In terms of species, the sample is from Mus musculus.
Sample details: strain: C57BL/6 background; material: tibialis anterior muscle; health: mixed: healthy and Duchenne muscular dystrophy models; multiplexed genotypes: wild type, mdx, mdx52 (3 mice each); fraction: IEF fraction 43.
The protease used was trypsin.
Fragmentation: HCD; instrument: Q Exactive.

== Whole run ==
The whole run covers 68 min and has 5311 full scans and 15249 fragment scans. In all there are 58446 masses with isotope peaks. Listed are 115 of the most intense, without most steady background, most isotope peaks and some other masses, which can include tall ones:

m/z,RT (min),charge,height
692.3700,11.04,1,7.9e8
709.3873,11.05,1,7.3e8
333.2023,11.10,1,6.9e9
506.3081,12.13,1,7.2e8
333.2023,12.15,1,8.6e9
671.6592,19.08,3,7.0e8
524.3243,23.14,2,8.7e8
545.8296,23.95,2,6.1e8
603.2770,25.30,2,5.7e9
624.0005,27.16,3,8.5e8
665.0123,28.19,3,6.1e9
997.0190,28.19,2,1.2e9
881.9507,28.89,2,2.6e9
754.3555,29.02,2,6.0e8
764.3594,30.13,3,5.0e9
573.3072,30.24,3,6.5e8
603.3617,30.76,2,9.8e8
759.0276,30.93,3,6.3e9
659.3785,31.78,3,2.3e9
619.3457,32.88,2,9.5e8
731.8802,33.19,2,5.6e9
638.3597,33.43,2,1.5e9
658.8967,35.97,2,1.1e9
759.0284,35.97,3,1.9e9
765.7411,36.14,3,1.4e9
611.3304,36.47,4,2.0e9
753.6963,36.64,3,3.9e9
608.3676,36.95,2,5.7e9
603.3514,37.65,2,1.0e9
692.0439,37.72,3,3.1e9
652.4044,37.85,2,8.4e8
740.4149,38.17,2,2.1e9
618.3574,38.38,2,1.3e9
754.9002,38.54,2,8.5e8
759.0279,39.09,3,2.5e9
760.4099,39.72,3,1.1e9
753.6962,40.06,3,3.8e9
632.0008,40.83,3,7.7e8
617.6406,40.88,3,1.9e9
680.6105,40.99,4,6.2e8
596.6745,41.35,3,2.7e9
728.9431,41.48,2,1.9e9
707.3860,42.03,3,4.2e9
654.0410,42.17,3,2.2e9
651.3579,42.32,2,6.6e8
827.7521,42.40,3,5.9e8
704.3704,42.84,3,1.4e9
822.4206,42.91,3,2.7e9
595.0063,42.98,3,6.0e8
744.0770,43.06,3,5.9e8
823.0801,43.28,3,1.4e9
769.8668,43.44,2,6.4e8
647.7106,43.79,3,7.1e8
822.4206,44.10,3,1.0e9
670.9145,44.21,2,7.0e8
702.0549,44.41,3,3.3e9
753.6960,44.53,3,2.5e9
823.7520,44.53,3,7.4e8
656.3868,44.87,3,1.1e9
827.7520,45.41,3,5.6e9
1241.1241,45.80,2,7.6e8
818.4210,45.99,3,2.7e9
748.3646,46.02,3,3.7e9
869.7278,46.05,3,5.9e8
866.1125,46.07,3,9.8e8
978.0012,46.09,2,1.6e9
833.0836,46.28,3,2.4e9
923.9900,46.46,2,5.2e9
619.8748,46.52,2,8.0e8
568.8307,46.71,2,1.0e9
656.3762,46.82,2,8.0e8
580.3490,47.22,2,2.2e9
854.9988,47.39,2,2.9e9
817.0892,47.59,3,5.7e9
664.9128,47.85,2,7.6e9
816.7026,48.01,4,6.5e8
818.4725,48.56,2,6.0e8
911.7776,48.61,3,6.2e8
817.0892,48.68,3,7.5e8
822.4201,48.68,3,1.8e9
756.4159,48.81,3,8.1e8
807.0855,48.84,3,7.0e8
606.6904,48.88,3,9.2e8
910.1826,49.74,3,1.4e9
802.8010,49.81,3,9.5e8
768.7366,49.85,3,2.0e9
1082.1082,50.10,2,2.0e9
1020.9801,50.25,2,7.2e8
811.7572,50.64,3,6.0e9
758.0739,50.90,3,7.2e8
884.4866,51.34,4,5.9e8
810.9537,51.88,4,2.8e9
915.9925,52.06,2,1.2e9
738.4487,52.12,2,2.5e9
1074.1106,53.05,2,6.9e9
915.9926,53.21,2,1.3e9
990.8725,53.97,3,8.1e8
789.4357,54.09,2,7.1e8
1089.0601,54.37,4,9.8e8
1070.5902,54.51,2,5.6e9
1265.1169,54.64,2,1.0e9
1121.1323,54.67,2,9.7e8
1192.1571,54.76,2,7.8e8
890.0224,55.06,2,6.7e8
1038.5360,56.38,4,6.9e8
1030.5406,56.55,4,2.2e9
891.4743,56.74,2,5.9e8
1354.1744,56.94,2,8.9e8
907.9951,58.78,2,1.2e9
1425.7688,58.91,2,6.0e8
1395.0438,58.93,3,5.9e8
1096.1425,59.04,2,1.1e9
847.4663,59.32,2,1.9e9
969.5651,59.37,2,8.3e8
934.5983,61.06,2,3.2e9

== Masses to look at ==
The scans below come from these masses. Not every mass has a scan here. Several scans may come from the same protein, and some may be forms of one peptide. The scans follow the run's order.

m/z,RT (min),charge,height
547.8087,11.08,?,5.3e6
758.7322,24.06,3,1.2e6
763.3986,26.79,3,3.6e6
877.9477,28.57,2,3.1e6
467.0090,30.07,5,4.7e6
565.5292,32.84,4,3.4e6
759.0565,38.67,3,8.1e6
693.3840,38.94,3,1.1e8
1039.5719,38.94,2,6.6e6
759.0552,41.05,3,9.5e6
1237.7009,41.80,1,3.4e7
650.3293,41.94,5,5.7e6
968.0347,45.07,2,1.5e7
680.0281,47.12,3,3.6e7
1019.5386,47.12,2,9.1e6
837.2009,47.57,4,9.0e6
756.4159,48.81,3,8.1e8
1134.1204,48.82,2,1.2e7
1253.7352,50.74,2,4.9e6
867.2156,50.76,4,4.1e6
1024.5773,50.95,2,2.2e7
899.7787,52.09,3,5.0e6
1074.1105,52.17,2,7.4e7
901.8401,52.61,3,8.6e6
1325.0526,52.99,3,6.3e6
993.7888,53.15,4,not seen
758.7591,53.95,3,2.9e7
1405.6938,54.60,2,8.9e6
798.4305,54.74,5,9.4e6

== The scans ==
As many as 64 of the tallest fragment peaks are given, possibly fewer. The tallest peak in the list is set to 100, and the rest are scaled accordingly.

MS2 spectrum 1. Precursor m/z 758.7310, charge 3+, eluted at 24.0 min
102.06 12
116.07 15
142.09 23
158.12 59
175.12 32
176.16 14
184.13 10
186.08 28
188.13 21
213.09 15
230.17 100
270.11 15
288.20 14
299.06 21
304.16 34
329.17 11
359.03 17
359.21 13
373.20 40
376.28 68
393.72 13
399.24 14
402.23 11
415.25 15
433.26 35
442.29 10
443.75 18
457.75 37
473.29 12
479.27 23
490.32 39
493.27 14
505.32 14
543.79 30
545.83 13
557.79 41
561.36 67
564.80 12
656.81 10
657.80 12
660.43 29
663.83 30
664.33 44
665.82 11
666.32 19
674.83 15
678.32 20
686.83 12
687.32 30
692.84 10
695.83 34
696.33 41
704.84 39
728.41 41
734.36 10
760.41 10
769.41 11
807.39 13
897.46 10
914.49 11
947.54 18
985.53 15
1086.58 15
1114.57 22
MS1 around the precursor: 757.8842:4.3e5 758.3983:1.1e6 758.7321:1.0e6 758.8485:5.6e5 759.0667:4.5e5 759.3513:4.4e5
Likeliest peptide: [TMT6plex]-QRE[Methyl]EQAEPDGTEVADK[TMT6plex] [0.15]; alternatively [TMT6plex]-QREE[Methyl]QAEPDGTEVADK[TMT6plex] [0.15]
Source protein: Myosin-4 (Myh4, Q5SX39) (or a close relative), if the peptide is right
Marked peaks under the best match: 376.28: y1 | 393.72: b4 2+ | 914.49: b5 | 457.75: b5 2+ | 985.53: b6 | 493.27: b6 2+ | 1114.57: b7 | 557.79: b7 2+ | 663.83: b9 2+ | 807.39: b12 2+ | 473.29: y2-H2O | 769.41: b4-NH3 | 897.46: b5-NH3 | 1086.58: a7 | 270.11: internal PDG | 102.06: immonium E | 230.17: tag ion | 664.33: b9 2+ iso1

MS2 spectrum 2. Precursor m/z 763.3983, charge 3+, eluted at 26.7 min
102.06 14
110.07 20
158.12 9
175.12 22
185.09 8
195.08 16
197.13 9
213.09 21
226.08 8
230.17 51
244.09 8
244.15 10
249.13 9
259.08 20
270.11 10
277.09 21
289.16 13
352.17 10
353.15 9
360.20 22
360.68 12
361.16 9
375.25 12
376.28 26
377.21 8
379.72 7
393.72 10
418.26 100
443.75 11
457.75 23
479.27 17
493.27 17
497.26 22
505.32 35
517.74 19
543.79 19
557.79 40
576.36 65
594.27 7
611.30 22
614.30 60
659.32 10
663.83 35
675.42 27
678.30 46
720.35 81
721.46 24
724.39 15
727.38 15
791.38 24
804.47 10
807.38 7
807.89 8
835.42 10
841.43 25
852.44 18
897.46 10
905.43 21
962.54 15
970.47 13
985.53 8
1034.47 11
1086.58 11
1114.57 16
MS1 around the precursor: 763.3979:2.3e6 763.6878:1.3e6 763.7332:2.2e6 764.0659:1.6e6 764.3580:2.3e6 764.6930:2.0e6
Likeliest peptide: none found

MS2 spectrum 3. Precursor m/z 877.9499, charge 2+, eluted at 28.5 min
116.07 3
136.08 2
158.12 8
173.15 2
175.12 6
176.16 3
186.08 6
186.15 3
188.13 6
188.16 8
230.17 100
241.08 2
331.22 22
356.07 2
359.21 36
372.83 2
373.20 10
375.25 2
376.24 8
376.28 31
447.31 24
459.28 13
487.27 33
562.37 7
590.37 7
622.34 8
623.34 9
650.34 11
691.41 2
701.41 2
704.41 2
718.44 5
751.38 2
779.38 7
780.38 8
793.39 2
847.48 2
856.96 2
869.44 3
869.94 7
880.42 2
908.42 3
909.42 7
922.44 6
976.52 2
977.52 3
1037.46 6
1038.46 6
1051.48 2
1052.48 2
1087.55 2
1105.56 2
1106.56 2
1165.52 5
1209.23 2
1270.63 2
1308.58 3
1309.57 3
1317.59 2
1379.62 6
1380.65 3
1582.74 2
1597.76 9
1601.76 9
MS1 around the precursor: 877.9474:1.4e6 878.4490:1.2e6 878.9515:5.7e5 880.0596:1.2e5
Likeliest peptide: [TMT6plex]-EQYEEEQE[Methyl]AK[TMT6plex] [0.90]
Source protein: Myosin-4 (Myh4, Q5SX39) (or a close relative)
Marked peaks: 376.28: y1 | 447.31: y2 | 590.37: y3 | 718.44: y4 | 847.48: y5 | 976.52: y6 | 1105.56: y7 | 359.21: b1 | 487.27: b2 | 650.34: b3 | 779.38: b4 | 908.42: b5 | 1037.46: b6 | 1165.52: b7 | 1308.58: b8 | 1379.62: b9 | 701.41: y4-NH3 | 1087.55: y7-H2O | 331.22: a1 | 459.28: a2 | 622.34: a3 | 751.38: a4 | 880.42: a5 | 869.44: parent-NH3 2+ | 136.08: immonium Y | 230.17: tag ion | 1038.46: b6 iso1 | 1106.56: y7 iso1 | 1309.57: b8 iso1

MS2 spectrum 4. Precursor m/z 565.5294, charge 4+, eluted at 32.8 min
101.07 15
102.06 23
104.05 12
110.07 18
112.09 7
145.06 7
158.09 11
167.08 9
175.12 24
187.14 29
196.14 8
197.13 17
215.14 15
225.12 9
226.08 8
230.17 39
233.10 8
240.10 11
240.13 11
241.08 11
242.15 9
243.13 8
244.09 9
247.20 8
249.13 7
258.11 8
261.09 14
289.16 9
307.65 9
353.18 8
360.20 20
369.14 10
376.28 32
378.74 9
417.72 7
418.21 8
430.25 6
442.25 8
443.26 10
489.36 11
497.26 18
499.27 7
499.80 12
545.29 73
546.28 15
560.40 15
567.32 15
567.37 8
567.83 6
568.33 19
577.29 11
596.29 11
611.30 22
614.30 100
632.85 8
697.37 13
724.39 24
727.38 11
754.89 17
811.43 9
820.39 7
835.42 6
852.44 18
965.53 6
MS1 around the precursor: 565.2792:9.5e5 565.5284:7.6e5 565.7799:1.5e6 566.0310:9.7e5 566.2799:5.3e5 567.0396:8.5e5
Likeliest peptide: [TMT6plex]-M[Oxidation]EGDLNEMEIQLNHANR [0.60]; alternatively [TMT6plex]-MEGDLNEM[Oxidation]EIQLNHANR [0.30]
Source protein: Myosin-4 (Myh4, Q5SX39) (or a close relative)
Marked peaks under the best match: 175.12: y1 | 289.16: y2 | 360.20: y3 | 497.26: y4 | 249.13: y4 2+ | 611.30: y5 | 724.39: y6 | 852.44: y7 | 965.53: y8 | 158.09: y1-NH3 | 835.42: y7-NH3 | 418.21: y7-NH3 2+ | 442.25: b2-CH4SO | 499.27: b3-CH4SO | 614.30: b4-CH4SO | 727.38: b5-CH4SO | 101.07: immonium Q | 102.06: immonium E | 104.05: immonium M | 110.07: immonium H | 112.09: immonium R-NH3 | 230.17: tag ion

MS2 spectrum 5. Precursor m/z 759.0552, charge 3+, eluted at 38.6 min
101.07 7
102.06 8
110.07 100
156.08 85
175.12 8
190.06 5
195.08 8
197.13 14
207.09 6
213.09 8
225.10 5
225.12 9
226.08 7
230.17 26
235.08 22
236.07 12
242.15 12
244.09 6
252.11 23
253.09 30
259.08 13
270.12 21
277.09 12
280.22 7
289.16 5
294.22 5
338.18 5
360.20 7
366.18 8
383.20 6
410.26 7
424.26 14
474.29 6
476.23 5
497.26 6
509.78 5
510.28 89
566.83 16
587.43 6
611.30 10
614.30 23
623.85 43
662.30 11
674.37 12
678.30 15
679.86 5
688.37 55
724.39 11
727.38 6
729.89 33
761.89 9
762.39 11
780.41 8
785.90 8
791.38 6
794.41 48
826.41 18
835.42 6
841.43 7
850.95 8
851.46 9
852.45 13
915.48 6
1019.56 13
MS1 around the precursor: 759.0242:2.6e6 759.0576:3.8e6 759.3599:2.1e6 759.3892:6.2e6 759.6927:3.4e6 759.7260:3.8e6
Likeliest peptide: [TMT6plex]-K[TMT6plex]MEGDLNEM[Oxidation]EIQLNH [0.99]
Source protein: Myosin-4 (Myh4, Q5SX39) (or a close relative)
Marked peaks: 156.08: y1 | 270.12: y2 | 383.20: y3 | 587.43: b1 | 294.22: b1 2+ | 424.26: b3 2+ | 1019.56: b5 | 510.28: b5 2+ | 566.83: b6 2+ | 623.85: b7 2+ | 688.37: b8 2+ | 761.89: b9 2+ | 826.41: b10 2+ | 252.11: y2-H2O | 253.09: y2-NH3 | 366.18: y3-NH3 | 679.86: b8-NH3 2+ | 226.08: internal NE-H2O | 242.15: internal IQ | 244.09: internal NE | 259.08: internal EM[Oxidation]-H2O | 277.09: internal EM[Oxidation] | 101.07: immonium Q | 102.06: immonium E | 110.07: immonium H | 230.17: tag ion | 762.39: b9 2+ iso1

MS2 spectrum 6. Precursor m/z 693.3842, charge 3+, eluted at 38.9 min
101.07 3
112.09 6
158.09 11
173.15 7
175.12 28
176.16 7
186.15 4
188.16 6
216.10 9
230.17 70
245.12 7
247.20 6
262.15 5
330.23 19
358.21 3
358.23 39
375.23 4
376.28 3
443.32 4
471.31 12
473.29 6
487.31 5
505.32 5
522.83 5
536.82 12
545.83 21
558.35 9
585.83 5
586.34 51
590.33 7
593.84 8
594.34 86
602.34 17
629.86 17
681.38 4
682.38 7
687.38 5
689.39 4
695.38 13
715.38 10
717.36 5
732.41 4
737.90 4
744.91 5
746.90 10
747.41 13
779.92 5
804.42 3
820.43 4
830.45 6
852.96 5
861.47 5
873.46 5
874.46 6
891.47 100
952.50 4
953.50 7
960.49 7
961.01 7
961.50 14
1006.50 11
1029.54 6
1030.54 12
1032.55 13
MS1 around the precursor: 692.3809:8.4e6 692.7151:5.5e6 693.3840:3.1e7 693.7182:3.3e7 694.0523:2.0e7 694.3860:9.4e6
Likeliest peptide: [TMT6plex]-QLDEK[TMT6plex]DAMVSQLSR [0.99]
Source protein: Myosin-4 (Myh4, Q5SX39)
Marked peaks: 175.12: y1 | 262.15: y2 | 375.23: y3 | 590.33: y5 | 689.39: y6 | 820.43: y7 | 891.47: y8 | 1006.50: y9 | 682.38: y10 2+ | 746.90: y11 2+ | 804.42: y12 2+ | 358.23: b1 | 471.31: b2 | 586.34: b3 | 715.38: b4 | 536.82: b5 2+ | 594.34: b6 2+ | 629.86: b7 2+ | 695.38: b8 2+ | 744.91: b9 2+ | 158.09: y1-NH3 | 245.12: y2-NH3 | 358.21: y3-NH3 | 873.46: y8-H2O | 737.90: y11-H2O 2+ | 585.83: b6-NH3 2+ | 330.23: a1 | 443.32: a2 | 558.35: a3 | 687.38: parent-H2O 3+ | 216.10: internal SQ | 473.29: internal K[TMT6plex]D | 487.31: internal EK[TMT6plex] | 602.34: internal DEK[TMT6plex] | 717.36: internal DEK[TMT6plex]D | 101.07: immonium Q | 112.09: immonium R-NH3 | 230.17: tag ion | 747.41: y11 2+ iso1

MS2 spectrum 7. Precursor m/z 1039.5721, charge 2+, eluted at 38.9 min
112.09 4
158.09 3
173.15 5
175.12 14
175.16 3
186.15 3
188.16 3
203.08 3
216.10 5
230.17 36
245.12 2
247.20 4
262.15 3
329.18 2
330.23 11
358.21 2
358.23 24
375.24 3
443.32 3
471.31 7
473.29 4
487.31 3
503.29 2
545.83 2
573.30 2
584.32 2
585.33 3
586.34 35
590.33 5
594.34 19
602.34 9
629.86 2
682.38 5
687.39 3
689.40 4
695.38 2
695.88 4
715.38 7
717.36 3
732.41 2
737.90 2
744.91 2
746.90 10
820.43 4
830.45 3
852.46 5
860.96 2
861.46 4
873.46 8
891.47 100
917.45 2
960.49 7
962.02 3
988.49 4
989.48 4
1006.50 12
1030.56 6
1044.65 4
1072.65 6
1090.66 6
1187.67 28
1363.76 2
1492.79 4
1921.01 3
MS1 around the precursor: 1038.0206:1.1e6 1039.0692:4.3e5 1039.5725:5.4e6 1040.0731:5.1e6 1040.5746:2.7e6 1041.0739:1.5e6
The same neutral mass as scan 6, in a different charge state and at about the same time. Shared peaks include scan 6's y3, y5, y6, y7, y8, y9, y10 2+ and y11 2+.
Likeliest peptide: [TMT6plex]-QLDEK[TMT6plex]DAMVSQLSR [0.99]
Source protein: Myosin-4 (Myh4, Q5SX39)
Marked peaks: 175.12: y1 | 262.15: y2 | 375.24: y3 | 503.29: y4 | 590.33: y5 | 689.40: y6 | 820.43: y7 | 891.47: y8 | 1006.50: y9 | 1363.76: y10 | 682.38: y10 2+ | 1492.79: y11 | 746.90: y11 2+ | 860.96: y13 2+ | 358.23: b1 | 471.31: b2 | 586.34: b3 | 715.38: b4 | 1072.65: b5 | 1187.67: b6 | 629.86: b7 2+ | 695.38: b8 2+ | 744.91: b9 2+ | 852.46: b11 2+ | 158.09: y1-NH3 | 245.12: y2-NH3 | 358.21: y3-NH3 | 573.30: y5-NH3 | 873.46: y8-H2O | 988.49: y9-H2O | 737.90: y11-H2O 2+ | 330.23: a1 | 443.32: a2 | 687.39: a4 | 1044.65: a5 | 1030.56: parent-H2O 2+ | 203.08: internal AM | 216.10: internal SQ | 329.18: internal SQL | 473.29: internal K[TMT6plex]D | 487.31: internal EK[TMT6plex] | 584.32: internal DEK[TMT6plex]-H2O | 602.34: internal DEK[TMT6plex] | 717.36: internal DEK[TMT6plex]D | 112.09: immonium R-NH3 | 230.17: tag ion | 861.46: y13 2+ iso1 | 989.48: y9-H2O iso1

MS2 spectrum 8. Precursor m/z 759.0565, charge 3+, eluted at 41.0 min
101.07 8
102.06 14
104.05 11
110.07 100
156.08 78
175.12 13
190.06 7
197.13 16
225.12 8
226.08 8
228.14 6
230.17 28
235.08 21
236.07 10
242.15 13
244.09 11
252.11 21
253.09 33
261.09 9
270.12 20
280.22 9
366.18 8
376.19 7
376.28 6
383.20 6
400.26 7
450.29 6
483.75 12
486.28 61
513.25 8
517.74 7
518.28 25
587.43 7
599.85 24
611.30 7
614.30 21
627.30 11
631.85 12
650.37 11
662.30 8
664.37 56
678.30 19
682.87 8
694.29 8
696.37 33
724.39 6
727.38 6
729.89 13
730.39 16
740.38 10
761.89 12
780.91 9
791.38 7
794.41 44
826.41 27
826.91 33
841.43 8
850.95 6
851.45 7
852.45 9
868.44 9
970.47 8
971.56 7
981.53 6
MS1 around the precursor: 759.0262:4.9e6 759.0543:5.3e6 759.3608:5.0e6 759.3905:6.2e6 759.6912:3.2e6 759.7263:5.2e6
The same precursor as scan 5, but 2 min later. A modification may sit on another residue here, which would move the fragments between the two sites. Recurring here: scan 5's b1, b9 2+, b10 2+, y1, y2 and y3.
Likeliest peptide: [TMT6plex]-K[TMT6plex]M[Oxidation]EGDLNEMEIQLNH [0.99]
Source protein: Myosin-4 (Myh4, Q5SX39) (or a close relative)
Marked peaks: 156.08: y1 | 270.12: y2 | 383.20: y3 | 587.43: b1 | 518.28: b5 2+ | 631.85: b7 2+ | 696.37: b8 2+ | 761.89: b9 2+ | 826.41: b10 2+ | 252.11: y2-H2O | 253.09: y2-NH3 | 366.18: y3-NH3 | 971.56: b5-CH4SO | 101.07: immonium Q | 102.06: immonium E | 104.05: immonium M | 110.07: immonium H | 230.17: tag ion | 826.91: b10 2+ iso1

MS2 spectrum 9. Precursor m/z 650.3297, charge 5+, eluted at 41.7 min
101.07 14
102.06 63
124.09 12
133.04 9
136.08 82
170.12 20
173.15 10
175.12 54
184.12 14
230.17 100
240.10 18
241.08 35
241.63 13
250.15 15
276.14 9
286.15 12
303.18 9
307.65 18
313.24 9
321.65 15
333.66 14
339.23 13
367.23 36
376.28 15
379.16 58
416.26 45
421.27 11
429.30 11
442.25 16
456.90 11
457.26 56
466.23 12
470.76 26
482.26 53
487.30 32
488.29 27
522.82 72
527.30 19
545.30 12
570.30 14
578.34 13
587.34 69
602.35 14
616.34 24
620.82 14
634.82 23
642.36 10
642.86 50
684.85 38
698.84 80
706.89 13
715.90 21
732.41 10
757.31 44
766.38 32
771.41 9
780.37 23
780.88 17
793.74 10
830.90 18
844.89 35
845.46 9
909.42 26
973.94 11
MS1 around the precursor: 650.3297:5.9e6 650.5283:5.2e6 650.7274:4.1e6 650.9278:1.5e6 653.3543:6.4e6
Likeliest peptide: [TMT6plex]-HDC[Carbamidomethyl]DLLREQYEEEQEAK[TMT6plex]AELQR [0.99]
Source protein: Myosin-4 (Myh4, Q5SX39) (or a close relative)
Marked peaks: 175.12: y1 | 303.18: y2 | 416.26: y3 | 545.30: y4 | 616.34: y5 | 487.30: y6 2+ | 522.82: y7 2+ | 587.34: y8 2+ | 715.90: y10 2+ | 367.23: b1 | 184.12: b1 2+ | 482.26: b2 | 241.63: b2 2+ | 321.65: b3 2+ | 757.31: b4 | 379.16: b4 2+ | 570.30: b7 2+ | 634.82: b8 2+ | 698.84: b9 2+ | 466.23: b9 3+ | 909.42: b12 2+ | 973.94: b13 2+ | 286.15: y2-NH3 | 527.30: y4-H2O | 578.34: y8-H2O 2+ | 642.36: y9-H2O 2+ | 642.86: y9-NH3 2+ | 706.89: y10-H2O 2+ | 771.41: y11-H2O 2+ | 339.23: a1 | 429.30: internal AK[TMT6plex] | 101.07: immonium Q | 102.06: immonium E | 133.04: immonium C(cam) | 136.08: immonium Y | 230.17: tag ion

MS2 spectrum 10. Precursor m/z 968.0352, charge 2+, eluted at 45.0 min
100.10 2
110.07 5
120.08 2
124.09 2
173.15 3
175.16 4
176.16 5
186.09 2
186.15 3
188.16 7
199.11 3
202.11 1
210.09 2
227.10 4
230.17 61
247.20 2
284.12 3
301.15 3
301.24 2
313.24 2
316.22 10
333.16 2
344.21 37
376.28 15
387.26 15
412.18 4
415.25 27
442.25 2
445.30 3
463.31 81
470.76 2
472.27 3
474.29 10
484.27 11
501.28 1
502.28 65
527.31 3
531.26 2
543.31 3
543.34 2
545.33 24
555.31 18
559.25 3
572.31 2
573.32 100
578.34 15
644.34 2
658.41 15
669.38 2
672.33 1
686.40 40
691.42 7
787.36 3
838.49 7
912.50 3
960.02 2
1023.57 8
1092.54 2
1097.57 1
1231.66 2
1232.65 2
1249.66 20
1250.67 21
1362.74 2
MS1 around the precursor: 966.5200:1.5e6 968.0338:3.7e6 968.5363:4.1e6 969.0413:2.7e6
Likeliest peptide: [TMT6plex]-NASAIPEGQFIDSK[TMT6plex] [0.99]
Source protein: Myosin-4 (Myh4, Q5SX39) (or a close relative)
Marked peaks: 376.28: y1 | 463.31: y2 | 578.34: y3 | 691.42: y4 | 838.49: y5 | 1023.57: y7 | 1249.66: y9 | 1362.74: y10 | 344.21: b1 | 415.25: b2 | 502.28: b3 | 573.32: b4 | 686.40: b5 | 912.50: b7 | 1097.57: b9 | 445.30: y2-H2O | 1231.66: y9-H2O | 484.27: b3-H2O | 555.31: b4-H2O | 669.38: b5-NH3 | 316.22: a1 | 387.26: a2 | 474.29: a3 | 545.33: a4 | 658.41: a5 | 186.09: internal GQ | 199.11: internal PE-CO | 227.10: internal PE | 284.12: internal PEG | 333.16: internal GQF | 412.18: internal PEGQ | 559.25: internal PEGQF | 672.33: internal PEGQFI | 120.08: immonium F | 230.17: tag ion | 1250.67: y9 iso1

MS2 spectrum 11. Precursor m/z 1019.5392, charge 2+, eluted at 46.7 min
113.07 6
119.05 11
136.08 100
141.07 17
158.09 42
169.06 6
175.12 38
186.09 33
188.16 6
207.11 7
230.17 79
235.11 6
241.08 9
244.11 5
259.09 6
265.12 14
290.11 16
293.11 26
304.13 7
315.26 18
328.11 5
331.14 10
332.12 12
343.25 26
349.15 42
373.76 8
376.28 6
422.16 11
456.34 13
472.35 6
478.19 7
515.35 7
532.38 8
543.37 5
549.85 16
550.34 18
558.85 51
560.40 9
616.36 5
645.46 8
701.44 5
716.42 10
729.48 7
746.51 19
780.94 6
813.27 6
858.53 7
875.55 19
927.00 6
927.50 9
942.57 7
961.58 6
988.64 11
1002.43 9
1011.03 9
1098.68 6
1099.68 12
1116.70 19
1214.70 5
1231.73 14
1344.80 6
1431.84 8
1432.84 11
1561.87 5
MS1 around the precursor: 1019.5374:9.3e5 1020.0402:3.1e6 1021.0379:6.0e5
Likeliest peptide: NAYEESLDQLETLK[TMT6plex]R [0.99]
Source protein: Myosin-4 (Myh4, Q5SX39) (or a close relative)
Marked peaks: 175.12: y1 | 532.38: y2 | 645.46: y3 | 746.51: y4 | 875.55: y5 | 988.64: y6 | 1116.70: y7 | 558.85: y7 2+ | 1231.73: y8 | 616.36: y8 2+ | 1344.80: y9 | 1431.84: y10 | 716.42: y10 2+ | 780.94: y11 2+ | 927.00: y13 2+ | 186.09: b2 | 349.15: b3 | 478.19: b4 | 515.35: y2-NH3 | 729.48: y4-NH3 | 858.53: y5-NH3 | 1098.68: y7-H2O | 1099.68: y7-NH3 | 549.85: y7-H2O 2+ | 550.34: y7-NH3 2+ | 1214.70: y8-NH3 | 169.06: b2-NH3 | 331.14: b3-H2O | 332.12: b3-NH3 | 158.09: a2 | 1011.03: parent-NH3 2+ | 207.11: internal AY-CO | 235.11: internal AY | 241.08: internal EE-H2O | 259.09: internal EE | 265.12: internal YE-CO | 293.11: internal YE | 422.16: internal YEE | 701.44: internal ETLK[TMT6plex] | 136.08: immonium Y | 230.17: tag ion | 927.50: y13 2+ iso1 | 1432.84: y10 iso1

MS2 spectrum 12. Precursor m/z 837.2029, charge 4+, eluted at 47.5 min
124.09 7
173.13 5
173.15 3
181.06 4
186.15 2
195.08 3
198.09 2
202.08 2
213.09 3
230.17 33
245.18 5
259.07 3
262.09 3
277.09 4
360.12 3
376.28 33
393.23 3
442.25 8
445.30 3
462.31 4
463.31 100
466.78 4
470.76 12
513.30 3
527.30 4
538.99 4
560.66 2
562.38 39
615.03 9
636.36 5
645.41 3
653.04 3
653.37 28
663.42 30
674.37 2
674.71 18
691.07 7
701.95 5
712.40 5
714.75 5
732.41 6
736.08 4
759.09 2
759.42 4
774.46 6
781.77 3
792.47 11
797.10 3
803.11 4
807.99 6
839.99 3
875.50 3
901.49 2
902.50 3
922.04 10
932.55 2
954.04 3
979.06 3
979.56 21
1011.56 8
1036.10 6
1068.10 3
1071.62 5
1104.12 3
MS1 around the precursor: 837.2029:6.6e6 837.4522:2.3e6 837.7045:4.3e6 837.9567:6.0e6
Likeliest peptide: [TMT6plex]-EK[TMT6plex]SELK[TMT6plex]M[Oxidation]EIDDLASNM[Oxidation]ETVSK[TMT6plex] [0.99]
Source protein: Myosin-4 (Myh4, Q5SX39)
Marked peaks: 376.28: y1 | 463.31: y2 | 562.38: y3 | 663.42: y4 | 792.47: y5 | 932.55: b4 | 466.78: b4 2+ | 701.95: b6 2+ | 839.99: b8 2+ | 954.04: b10 2+ | 636.36: b10 3+ | 1011.56: b11 2+ | 674.71: b11 3+ | 1068.10: b12 2+ | 712.40: b12 3+ | 736.08: b13 3+ | 803.11: b15 3+ | 445.30: y2-H2O | 645.41: y4-H2O | 774.46: y5-H2O | 875.50: y6-CH4SO | 202.08: internal SN | 259.07: internal M[Oxidation]E-H2O | 262.09: internal NM[Oxidation] | 277.09: internal M[Oxidation]E | 230.17: tag ion

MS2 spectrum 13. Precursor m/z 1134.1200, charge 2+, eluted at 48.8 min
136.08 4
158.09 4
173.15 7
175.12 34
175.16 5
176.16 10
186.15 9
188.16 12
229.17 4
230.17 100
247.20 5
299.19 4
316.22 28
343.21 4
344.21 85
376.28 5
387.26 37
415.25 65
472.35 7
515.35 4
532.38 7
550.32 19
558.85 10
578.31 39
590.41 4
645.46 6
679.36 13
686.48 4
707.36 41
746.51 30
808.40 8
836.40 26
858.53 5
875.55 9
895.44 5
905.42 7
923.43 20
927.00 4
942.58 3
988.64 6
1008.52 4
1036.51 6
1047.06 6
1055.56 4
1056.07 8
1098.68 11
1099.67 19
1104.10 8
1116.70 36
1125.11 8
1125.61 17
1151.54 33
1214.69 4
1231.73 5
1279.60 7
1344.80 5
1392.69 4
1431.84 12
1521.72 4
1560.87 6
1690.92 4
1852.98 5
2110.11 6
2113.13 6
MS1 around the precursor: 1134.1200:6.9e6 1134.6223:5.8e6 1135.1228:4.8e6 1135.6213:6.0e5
Against scan 11, this peptide measures about 229.16 Da heavier. The peaks in common include scan 11's y5, y6, y7, y7 2+, y8, y9, y10 and y13 2+. Shifted by that mass: scan 11's b2 to 415.25, b3 to 578.31, b4 to 707.36.
Likeliest peptide: [TMT6plex]-NAYEESLDQLETLK[TMT6plex]R [0.99]
Source protein: Myosin-4 (Myh4, Q5SX39) (or a close relative)
Marked peaks: 175.12: y1 | 532.38: y2 | 645.46: y3 | 746.51: y4 | 875.55: y5 | 988.64: y6 | 1116.70: y7 | 558.85: y7 2+ | 1231.73: y8 | 1344.80: y9 | 1431.84: y10 | 1560.87: y11 | 1852.98: y13 | 927.00: y13 2+ | 344.21: b1 | 415.25: b2 | 578.31: b3 | 707.36: b4 | 836.40: b5 | 923.43: b6 | 1036.51: b7 | 1151.54: b8 | 1279.60: b9 | 1392.69: b10 | 1521.72: b11 | 1047.06: b14 2+ | 158.09: y1-NH3 | 515.35: y2-NH3 | 858.53: y5-NH3 | 1098.68: y7-H2O | 1099.67: y7-NH3 | 1214.69: y8-NH3 | 905.42: b6-H2O | 316.22: a1 | 387.26: a2 | 550.32: a3 | 679.36: a4 | 808.40: a5 | 895.44: a6 | 1008.52: a7 | 1125.11: parent-H2O 2+ | 1125.61: parent-NH3 2+ | 136.08: immonium Y | 230.17: tag ion

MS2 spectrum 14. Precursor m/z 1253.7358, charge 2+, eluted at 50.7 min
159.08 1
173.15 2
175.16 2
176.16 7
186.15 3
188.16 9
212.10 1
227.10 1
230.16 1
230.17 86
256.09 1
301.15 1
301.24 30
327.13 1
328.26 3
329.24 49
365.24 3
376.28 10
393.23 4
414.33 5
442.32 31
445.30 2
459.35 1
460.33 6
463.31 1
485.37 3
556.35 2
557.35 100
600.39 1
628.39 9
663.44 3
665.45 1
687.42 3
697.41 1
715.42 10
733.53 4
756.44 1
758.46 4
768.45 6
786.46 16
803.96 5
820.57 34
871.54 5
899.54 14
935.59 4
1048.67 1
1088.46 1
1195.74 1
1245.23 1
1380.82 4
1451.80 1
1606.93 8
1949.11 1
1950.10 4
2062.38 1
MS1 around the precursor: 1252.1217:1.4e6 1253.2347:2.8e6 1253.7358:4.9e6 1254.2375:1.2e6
Likeliest peptide: [TMT6plex]-VLN[Deamidated]ASAIPEGQFIDSK[TMT6plex]K[TMT6plex] picked at isotope +1 [0.90]
Source protein: Myosin-4 (Myh4, Q5SX39) (or a close relative)
Marked peaks: 376.28: y1 | 733.53: y2 | 820.57: y3 | 935.59: y4 | 1048.67: y5 | 1195.74: y6 | 1380.82: y8 | 1606.93: y10 | 803.96: y10 2+ | 1949.11: y14 | 329.24: b1 | 442.32: b2 | 557.35: b3 | 628.39: b4 | 715.42: b5 | 786.46: b6 | 899.54: b7 | 697.41: b5-H2O | 768.45: b6-H2O | 301.24: a1 | 414.33: a2 | 600.39: a4 | 687.42: a5 | 758.46: a6 | 871.54: a7 | 159.08: internal AS | 227.10: internal PE | 445.30: internal SK[TMT6plex] | 230.17: tag ion | 1950.10: y14 iso1

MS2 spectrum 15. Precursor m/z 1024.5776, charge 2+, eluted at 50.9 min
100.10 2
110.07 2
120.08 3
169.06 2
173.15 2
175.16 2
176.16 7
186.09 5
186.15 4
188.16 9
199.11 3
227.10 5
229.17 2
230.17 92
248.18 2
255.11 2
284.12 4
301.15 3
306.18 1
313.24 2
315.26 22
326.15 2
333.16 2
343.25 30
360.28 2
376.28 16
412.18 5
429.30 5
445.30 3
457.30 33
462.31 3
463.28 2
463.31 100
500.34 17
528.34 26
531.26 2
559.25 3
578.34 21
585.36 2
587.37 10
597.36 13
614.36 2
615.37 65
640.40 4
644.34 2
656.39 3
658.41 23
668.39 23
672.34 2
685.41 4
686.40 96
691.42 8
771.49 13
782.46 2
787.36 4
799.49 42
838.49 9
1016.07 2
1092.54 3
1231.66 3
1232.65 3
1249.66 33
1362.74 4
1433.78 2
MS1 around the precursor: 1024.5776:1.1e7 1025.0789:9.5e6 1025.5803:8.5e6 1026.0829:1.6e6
Compared with scan 10, this peptide measures about 113.08 Da heavier. Recurring here: scan 10's y1, y2, y3, y4, y5, y9 and y10. Shifted by that mass: that scan's b1 to 457.30 (b2 here), b2 to 528.34 (b3 here), b3 to 615.37 (b4 here), b4 to 686.40 (b5 here), b5 to 799.49 (b6 here).
Likeliest peptide: [TMT6plex]-LNASAIPEGQFIDSK[TMT6plex] [0.99]
Source protein: Myosin-4 (Myh4, Q5SX39) (or a close relative)
Marked peaks: 376.28: y1 | 463.31: y2 | 578.34: y3 | 691.42: y4 | 838.49: y5 | 1249.66: y9 | 1362.74: y10 | 1433.78: y11 | 343.25: b1 | 457.30: b2 | 528.34: b3 | 615.37: b4 | 686.40: b5 | 799.49: b6 | 445.30: y2-H2O | 1231.66: y9-H2O | 597.36: b4-H2O | 668.39: b5-H2O | 782.46: b6-NH3 | 315.26: a1 | 429.30: a2 | 500.34: a3 | 587.37: a4 | 658.41: a5 | 771.49: a6 | 1016.07: parent-NH3 2+ | 186.09: internal NA | 199.11: internal PE-CO | 227.10: internal PE | 284.12: internal PEG | 333.16: internal GQF | 412.18: internal PEGQ | 559.25: internal PEGQF | 672.34: internal PEGQFI | 120.08: immonium F | 230.17: tag ion

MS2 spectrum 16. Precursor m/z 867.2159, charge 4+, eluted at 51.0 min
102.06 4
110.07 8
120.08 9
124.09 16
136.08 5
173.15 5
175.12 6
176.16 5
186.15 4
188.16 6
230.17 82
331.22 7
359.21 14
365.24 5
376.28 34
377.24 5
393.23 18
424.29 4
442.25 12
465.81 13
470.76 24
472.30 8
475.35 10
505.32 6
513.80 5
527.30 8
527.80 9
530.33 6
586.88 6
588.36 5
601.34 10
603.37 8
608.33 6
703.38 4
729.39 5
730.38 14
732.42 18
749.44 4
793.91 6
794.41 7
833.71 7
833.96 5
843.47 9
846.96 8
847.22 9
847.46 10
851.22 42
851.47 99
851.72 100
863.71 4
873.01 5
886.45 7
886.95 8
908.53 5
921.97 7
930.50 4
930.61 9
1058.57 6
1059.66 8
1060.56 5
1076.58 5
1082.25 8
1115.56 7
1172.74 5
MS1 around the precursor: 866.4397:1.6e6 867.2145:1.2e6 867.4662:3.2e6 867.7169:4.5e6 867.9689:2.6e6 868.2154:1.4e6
Likeliest peptide: [TMT6plex]-ELEEISERLEEAGGATSAQIEM[Oxidation]NK[TMT6plex]K[TMT6plex] [0.99]
Source protein: Myosin-4 (Myh4, Q5SX39) (or a close relative)
Marked peaks: 376.28: y1 | 424.29: y3 2+ | 359.21: b1 | 472.30: b2 | 601.34: b3 | 730.38: b4 | 843.47: b5 | 930.50: b6 | 608.33: b8 2+ | 729.39: b10 2+ | 793.91: b11 2+ | 886.45: b14 2+ | 921.97: b15 2+ | 1115.56: b19 2+ | 930.61: y4-CH4SO | 1059.66: y5-CH4SO | 1172.74: y6-CH4SO | 1060.56: y16-H2O 2+ | 331.22: a1 | 851.22: parent-CH4SO 4+ | 102.06: immonium E | 230.17: tag ion | 794.41: b11 2+ iso1 | 851.47: parent-CH4SO 4+ iso1 | 851.72: parent-CH4SO 4+ iso2 | 886.95: b14 2+ iso1

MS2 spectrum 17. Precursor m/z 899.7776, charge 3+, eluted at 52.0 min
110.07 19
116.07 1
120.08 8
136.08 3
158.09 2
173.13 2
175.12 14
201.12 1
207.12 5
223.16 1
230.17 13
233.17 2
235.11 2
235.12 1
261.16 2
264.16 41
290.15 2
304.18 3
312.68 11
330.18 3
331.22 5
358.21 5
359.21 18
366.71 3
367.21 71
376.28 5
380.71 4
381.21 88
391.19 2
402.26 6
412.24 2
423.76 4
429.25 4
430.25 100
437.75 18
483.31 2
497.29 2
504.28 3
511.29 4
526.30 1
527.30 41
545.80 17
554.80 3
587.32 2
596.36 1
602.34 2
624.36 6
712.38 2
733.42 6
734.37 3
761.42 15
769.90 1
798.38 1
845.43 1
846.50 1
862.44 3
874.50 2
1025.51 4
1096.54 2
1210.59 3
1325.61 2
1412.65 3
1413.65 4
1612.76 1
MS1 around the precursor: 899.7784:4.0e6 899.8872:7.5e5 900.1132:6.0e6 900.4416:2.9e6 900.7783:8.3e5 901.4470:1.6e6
Likeliest peptide: [TMT6plex]-EAPPHIFSISDNAYQFM[Oxidation]LTDR [0.99]
Source protein: Myosin-4 (Myh4, Q5SX39) (or a close relative)
Marked peaks: 175.12: y1 | 290.15: y2 | 391.19: y3 | 504.28: y4 | 798.38: y6 | 359.21: b1 | 430.25: b2 | 527.30: b3 | 624.36: b4 | 761.42: b5 | 381.21: b5 2+ | 874.50: b6 | 437.75: b6 2+ | 511.29: b7 2+ | 554.80: b8 2+ | 712.38: b11 2+ | 158.09: y1-NH3 | 587.32: y5-CH4SO | 862.44: y7-CH4SO | 1025.51: y8-CH4SO | 1096.54: y9-CH4SO | 1210.59: y10-CH4SO | 1325.61: y11-CH4SO | 1412.65: y12-CH4SO | 1612.76: y14-CH4SO | 412.24: b2-H2O | 545.80: b8-H2O 2+ | 602.34: b9-H2O 2+ | 331.22: a1 | 402.26: a2 | 596.36: a4 | 733.42: a5 | 846.50: a6 | 173.13: internal SI-CO | 201.12: internal SI | 207.12: internal PH-CO | 233.17: internal IF-CO | 235.11: internal FS | 235.12: internal PH | 261.16: internal IF | 110.07: immonium H | 120.08: immonium F | 136.08: immonium Y | 230.17: tag ion | 1413.65: y12-CH4SO iso1

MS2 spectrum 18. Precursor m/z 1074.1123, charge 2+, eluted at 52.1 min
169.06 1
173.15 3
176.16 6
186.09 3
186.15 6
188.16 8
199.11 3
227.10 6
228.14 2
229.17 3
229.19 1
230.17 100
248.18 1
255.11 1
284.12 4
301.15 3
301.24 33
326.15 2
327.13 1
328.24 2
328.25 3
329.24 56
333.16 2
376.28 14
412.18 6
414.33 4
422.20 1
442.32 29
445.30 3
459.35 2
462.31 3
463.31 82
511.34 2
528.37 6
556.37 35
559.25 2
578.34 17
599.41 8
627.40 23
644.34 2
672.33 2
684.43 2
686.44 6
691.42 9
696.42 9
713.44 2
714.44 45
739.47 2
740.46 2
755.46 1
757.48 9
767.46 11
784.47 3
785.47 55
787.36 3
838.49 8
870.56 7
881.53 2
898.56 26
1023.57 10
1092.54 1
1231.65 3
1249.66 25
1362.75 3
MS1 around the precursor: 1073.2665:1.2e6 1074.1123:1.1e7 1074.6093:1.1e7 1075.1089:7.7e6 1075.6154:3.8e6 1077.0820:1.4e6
Against scan 15, this peptide measures about 99.07 Da heavier. Recurring here: that scan's y1, y2, y3, y4, y5, y9 and y10. Moved by the same mass: scan 15's b1 to 442.32 (b2 here), b2 to 556.37 (b3 here), b3 to 627.40 (b4 here), b4 to 714.44 (b5 here), b5 to 785.47 (b6 here).
Likeliest peptide: [TMT6plex]-VLNASAIPEGQFIDSK[TMT6plex] [0.99]
Source protein: Myosin-4 (Myh4, Q5SX39) (or a close relative)
Marked peaks: 376.28: y1 | 463.31: y2 | 578.34: y3 | 691.42: y4 | 838.49: y5 | 1023.57: y7 | 1249.66: y9 | 1362.75: y10 | 329.24: b1 | 442.32: b2 | 556.37: b3 | 627.40: b4 | 714.44: b5 | 785.47: b6 | 898.56: b7 | 445.30: y2-H2O | 1231.65: y9-H2O | 696.42: b5-H2O | 767.46: b6-H2O | 881.53: b7-NH3 | 301.24: a1 | 414.33: a2 | 528.37: a3 | 599.41: a4 | 686.44: a5 | 757.48: a6 | 870.56: a7 | 186.09: internal NA | 199.11: internal PE-CO | 227.10: internal PE | 228.14: internal LN | 284.12: internal PEG | 333.16: internal GQF | 412.18: internal PEGQ | 559.25: internal PEGQF | 672.33: internal PEGQFI | 230.17: tag ion

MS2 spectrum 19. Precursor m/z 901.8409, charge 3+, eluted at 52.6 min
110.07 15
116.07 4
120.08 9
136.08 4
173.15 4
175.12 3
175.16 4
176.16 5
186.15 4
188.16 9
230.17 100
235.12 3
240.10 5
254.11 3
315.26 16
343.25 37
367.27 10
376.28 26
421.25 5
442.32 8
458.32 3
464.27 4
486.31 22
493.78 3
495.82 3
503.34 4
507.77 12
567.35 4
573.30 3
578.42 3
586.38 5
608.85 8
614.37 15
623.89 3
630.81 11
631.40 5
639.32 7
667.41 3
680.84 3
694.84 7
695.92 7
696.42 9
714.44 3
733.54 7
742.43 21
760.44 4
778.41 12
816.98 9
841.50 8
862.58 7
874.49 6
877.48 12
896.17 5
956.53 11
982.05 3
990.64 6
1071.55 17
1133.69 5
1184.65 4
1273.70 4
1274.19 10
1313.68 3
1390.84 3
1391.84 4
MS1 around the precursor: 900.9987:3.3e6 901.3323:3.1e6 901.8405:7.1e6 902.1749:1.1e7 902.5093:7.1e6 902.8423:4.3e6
Likeliest peptide: [TMT6plex]-LE[Methyl]QQVDDLEGSLE[Methyl]QEK[TMT6plex]K[TMT6plex] [0.90]
Source protein: Myosin-4 (Myh4, Q5SX39) (or a close relative)
Marked peaks: 376.28: y1 | 733.54: y2 | 367.27: y2 2+ | 862.58: y3 | 990.64: y4 | 495.82: y4 2+ | 1133.69: y5 | 567.35: y5 2+ | 623.89: y6 2+ | 667.41: y7 2+ | 1390.84: y8 | 695.92: y8 2+ | 760.44: y9 2+ | 816.98: y10 2+ | 874.49: y11 2+ | 343.25: b1 | 486.31: b2 | 614.37: b3 | 742.43: b4 | 841.50: b5 | 956.53: b6 | 1071.55: b7 | 1184.65: b8 | 1313.68: b9 | 315.26: a1 | 458.32: a2 | 586.38: a3 | 714.44: a4 | 896.17: parent-NH3 3+ | 230.17: tag ion | 696.42: y8 2+ iso1 | 1391.84: y8 iso1

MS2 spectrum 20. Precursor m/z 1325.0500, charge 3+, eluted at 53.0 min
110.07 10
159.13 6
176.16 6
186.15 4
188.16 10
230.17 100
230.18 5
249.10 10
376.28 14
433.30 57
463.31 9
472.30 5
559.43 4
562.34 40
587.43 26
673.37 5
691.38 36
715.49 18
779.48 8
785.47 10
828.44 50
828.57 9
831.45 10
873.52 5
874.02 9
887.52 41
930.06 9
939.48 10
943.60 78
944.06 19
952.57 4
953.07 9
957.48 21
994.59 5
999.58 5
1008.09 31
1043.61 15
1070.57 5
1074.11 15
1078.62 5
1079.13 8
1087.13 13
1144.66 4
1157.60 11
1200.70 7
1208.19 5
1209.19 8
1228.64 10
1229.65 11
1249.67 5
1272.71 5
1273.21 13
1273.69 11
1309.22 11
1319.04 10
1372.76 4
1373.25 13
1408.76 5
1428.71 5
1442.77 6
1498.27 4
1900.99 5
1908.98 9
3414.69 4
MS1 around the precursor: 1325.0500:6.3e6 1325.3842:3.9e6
Likeliest peptide: [TMT6plex]-K[TMT6plex]QIDQEK[TMT6plex]SELQASLEEAEASLEHEEGK[TMT6plex] picked at isotope +1 [0.99]
Source protein: Myosin-4 (Myh4, Q5SX39)
Marked peaks: 376.28: y1 | 433.30: y2 | 562.34: y3 | 691.38: y4 | 828.44: y5 | 957.48: y6 | 1070.57: y7 | 1157.60: y8 | 1228.64: y9 | 1428.71: y11 | 587.43: b1 | 715.49: b2 | 828.57: b3 | 943.60: b4 | 472.30: b4 2+ | 1200.70: b6 | 779.48: b7 2+ | 887.52: b9 2+ | 944.06: b10 2+ | 1008.09: b11 2+ | 1043.61: b12 2+ | 1087.13: b13 2+ | 1208.19: b15 2+ | 1272.71: b16 2+ | 1372.76: b18 2+ | 673.37: y4-H2O | 939.48: y6-H2O | 999.58: b11-NH3 2+ | 1078.62: b13-NH3 2+ | 1442.77: b20-H2O 2+ | 559.43: a1 | 1319.04: parent-NH3 3+ | 110.07: immonium H | 230.17: tag ion | 1229.65: y9 iso1 | 1273.21: b16 2+ iso1 | 1373.25: b18 2+ iso1

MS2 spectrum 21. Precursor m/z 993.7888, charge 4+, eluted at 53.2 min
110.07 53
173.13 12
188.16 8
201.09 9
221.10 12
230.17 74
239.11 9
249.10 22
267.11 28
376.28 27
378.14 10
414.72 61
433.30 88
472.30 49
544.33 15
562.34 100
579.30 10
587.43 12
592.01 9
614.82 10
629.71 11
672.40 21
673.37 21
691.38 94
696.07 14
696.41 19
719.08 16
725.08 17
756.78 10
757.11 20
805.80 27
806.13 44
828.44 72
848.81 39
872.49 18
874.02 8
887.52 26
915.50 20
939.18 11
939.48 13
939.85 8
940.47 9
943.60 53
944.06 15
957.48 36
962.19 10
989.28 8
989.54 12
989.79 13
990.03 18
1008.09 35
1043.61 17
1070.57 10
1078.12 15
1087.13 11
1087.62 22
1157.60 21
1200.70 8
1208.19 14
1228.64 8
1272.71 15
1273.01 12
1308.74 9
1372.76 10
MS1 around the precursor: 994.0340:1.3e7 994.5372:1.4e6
Likeliest peptide: [TMT6plex]-K[TMT6plex]QIDQEK[TMT6plex]SELQASLEEAEASLEHEEGK[TMT6plex] [0.99]
Source protein: Myosin-4 (Myh4, Q5SX39)
Marked peaks: 376.28: y1 | 433.30: y2 | 562.34: y3 | 691.38: y4 | 828.44: y5 | 414.72: y5 2+ | 957.48: y6 | 1070.57: y7 | 1157.60: y8 | 579.30: y8 2+ | 1228.64: y9 | 614.82: y9 2+ | 587.43: b1 | 943.60: b4 | 472.30: b4 2+ | 1200.70: b6 | 887.52: b9 2+ | 592.01: b9 3+ | 944.06: b10 2+ | 629.71: b10 3+ | 1008.09: b11 2+ | 672.40: b11 3+ | 1043.61: b12 2+ | 696.07: b12 3+ | 1087.13: b13 2+ | 725.08: b13 3+ | 1208.19: b15 2+ | 805.80: b15 3+ | 1272.71: b16 2+ | 848.81: b16 3+ | 872.49: b17 3+ | 1372.76: b18 2+ | 915.50: b18 3+ | 939.18: b19 3+ | 544.33: y3-H2O | 673.37: y4-H2O | 939.48: y6-H2O | 1078.12: b13-H2O 2+ | 989.28: parent-H2O 4+ | 989.54: parent-NH3 4+ | 201.09: internal EA | 239.11: internal EH-CO | 249.10: internal EH-H2O | 267.11: internal EH | 110.07: immonium H | 230.17: tag ion | 696.41: b12 3+ iso1 | 806.13: b15 3+ iso1 | 989.79: parent-NH3 4+ iso1 | 990.03: parent-NH3 4+ iso2 | 1087.62: b13 2+ iso1

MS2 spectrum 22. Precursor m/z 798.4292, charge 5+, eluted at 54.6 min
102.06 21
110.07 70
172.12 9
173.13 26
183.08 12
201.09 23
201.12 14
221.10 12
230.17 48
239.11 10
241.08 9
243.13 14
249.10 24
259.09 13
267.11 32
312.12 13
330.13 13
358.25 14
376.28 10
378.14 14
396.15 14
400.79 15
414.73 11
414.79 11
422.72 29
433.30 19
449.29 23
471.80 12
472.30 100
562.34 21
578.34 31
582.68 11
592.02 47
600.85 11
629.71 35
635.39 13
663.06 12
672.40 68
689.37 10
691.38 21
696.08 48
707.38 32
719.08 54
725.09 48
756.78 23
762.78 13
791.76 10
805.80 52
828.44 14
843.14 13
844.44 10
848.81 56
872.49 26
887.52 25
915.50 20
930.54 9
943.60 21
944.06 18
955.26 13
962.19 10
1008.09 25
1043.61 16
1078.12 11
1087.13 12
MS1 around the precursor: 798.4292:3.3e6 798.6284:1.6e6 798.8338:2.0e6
Likeliest peptide: unknown

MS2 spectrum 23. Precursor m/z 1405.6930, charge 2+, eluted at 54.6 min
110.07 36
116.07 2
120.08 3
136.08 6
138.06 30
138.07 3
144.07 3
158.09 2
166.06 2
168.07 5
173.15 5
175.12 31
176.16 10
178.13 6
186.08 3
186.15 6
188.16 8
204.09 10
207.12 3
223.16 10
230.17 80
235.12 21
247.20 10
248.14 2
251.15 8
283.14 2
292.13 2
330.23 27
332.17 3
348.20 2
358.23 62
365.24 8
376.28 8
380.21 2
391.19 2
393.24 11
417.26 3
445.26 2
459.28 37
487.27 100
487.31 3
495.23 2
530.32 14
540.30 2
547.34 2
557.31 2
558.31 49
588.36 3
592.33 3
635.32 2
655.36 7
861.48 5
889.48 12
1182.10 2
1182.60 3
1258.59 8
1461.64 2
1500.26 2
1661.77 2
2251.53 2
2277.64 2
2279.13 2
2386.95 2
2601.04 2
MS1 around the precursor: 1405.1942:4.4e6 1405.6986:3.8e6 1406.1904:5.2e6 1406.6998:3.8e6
Likeliest peptide: [TMT6plex]-QEAPPHIFSISDNAYQFMLTDR picked at isotope +1 [0.25]; alternatively [TMT6plex]-QEAPPHIFSISDN[Deamidated]AYQFMLTDR [0.15]; alternatively [TMT6plex]-QEAPPHIFSISDNAYQ[Deamidated]FMLTDR [0.15]
Source protein: Myosin-4 (Myh4, Q5SX39) (or a close relative), if the peptide is right
Marked peaks under the best match: 175.12: y1 | 391.19: y3 | 635.32: y5 | 1258.59: y10 | 358.23: b1 | 487.27: b2 | 558.31: b3 | 655.36: b4 | 889.48: b6 | 158.09: y1-NH3 | 540.30: b3-H2O | 330.23: a1 | 459.28: a2 | 530.32: a3 | 861.48: a6 | 207.12: internal PH-CO | 223.16: internal HI-CO | 235.12: internal PH | 251.15: internal HI | 292.13: internal YQ | 332.17: internal PPH | 348.20: internal PHI | 445.26: internal PPHI | 592.33: internal PPHIF | 110.07: immonium H | 120.08: immonium F | 136.08: immonium Y | 230.17: tag ion

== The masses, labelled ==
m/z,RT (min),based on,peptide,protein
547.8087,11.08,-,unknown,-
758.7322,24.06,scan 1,[TMT6plex]-QRE[Methyl]EQAEPDGTEVADK[TMT6plex] (only a guess),"Myh4 (or a close relative), if the peptide is right"
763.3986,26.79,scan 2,unknown,-
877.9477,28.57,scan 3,[TMT6plex]-EQYEEEQE[Methyl]AK[TMT6plex],Myh4 (or a close relative)
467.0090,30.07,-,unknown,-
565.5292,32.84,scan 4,[TMT6plex]-M[Oxidation]EGDLNEMEIQLNHANR (site uncertain),Myh4 (or a close relative)
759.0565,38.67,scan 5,[TMT6plex]-K[TMT6plex]MEGDLNEM[Oxidation]EIQLNH,Myh4 (or a close relative)
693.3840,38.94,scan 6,[TMT6plex]-QLDEK[TMT6plex]DAMVSQLSR,Myh4
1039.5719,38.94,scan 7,[TMT6plex]-QLDEK[TMT6plex]DAMVSQLSR,Myh4
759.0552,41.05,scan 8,[TMT6plex]-K[TMT6plex]M[Oxidation]EGDLNEMEIQLNH,Myh4 (or a close relative)
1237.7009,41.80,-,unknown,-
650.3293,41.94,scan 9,[TMT6plex]-HDC[Carbamidomethyl]DLLREQYEEEQEAK[TMT6plex]AELQR,Myh4 (or a close relative)
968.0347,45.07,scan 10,[TMT6plex]-NASAIPEGQFIDSK[TMT6plex],Myh4 (or a close relative)
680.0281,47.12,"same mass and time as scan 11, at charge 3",NAYEESLDQLETLK[TMT6plex]R,Myh4 (or a close relative)
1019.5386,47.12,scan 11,NAYEESLDQLETLK[TMT6plex]R,Myh4 (or a close relative)
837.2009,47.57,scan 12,[TMT6plex]-EK[TMT6plex]SELK[TMT6plex]M[Oxidation]EIDDLASNM[Oxidation]ETVSK[TMT6plex],Myh4
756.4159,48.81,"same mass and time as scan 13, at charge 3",[TMT6plex]-NAYEESLDQLETLK[TMT6plex]R,Myh4 (or a close relative)
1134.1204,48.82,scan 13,[TMT6plex]-NAYEESLDQLETLK[TMT6plex]R,Myh4 (or a close relative)
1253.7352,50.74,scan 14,[TMT6plex]-VLN[Deamidated]ASAIPEGQFIDSK[TMT6plex]K[TMT6plex] picked at isotope +1,Myh4 (or a close relative)
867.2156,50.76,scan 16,[TMT6plex]-ELEEISERLEEAGGATSAQIEM[Oxidation]NK[TMT6plex]K[TMT6plex],Myh4 (or a close relative)
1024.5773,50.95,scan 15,[TMT6plex]-LNASAIPEGQFIDSK[TMT6plex],Myh4 (or a close relative)
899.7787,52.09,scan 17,[TMT6plex]-EAPPHIFSISDNAYQFM[Oxidation]LTDR,Myh4 (or a close relative)
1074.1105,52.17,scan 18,[TMT6plex]-VLNASAIPEGQFIDSK[TMT6plex],Myh4 (or a close relative)
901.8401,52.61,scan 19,[TMT6plex]-LE[Methyl]QQVDDLEGSLE[Methyl]QEK[TMT6plex]K[TMT6plex],Myh4 (or a close relative)
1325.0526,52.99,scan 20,[TMT6plex]-K[TMT6plex]QIDQEK[TMT6plex]SELQASLEEAEASLEHEEGK[TMT6plex] picked at isotope +1,Myh4
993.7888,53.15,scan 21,[TMT6plex]-K[TMT6plex]QIDQEK[TMT6plex]SELQASLEEAEASLEHEEGK[TMT6plex],Myh4
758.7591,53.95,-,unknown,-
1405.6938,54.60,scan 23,[TMT6plex]-QEAPPHIFSISDNAYQFMLTDR picked at isotope +1 (only a guess),"Myh4 (or a close relative), if the peptide is right"
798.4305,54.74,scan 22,unknown,-

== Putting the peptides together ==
- Scans 3, 4, 5, 6, 7, 8, 9, 10, 11, 12, 13, 14, 15, 16, 17, 18, 19, 20 and 21: 15 peptides of Myosin-4 (Myh4, Q5SX39). These scans cover residues 150-170, 728-744, 1031-1047, 1146-1170, 1224-1244, 1294-1307, 1342-1363, 1490-1504, 1535-1561 and 1621-1638 of its 1939 residues. 12 of the peptides could also come from a close relative. Scans 1 and 23 may belong here too.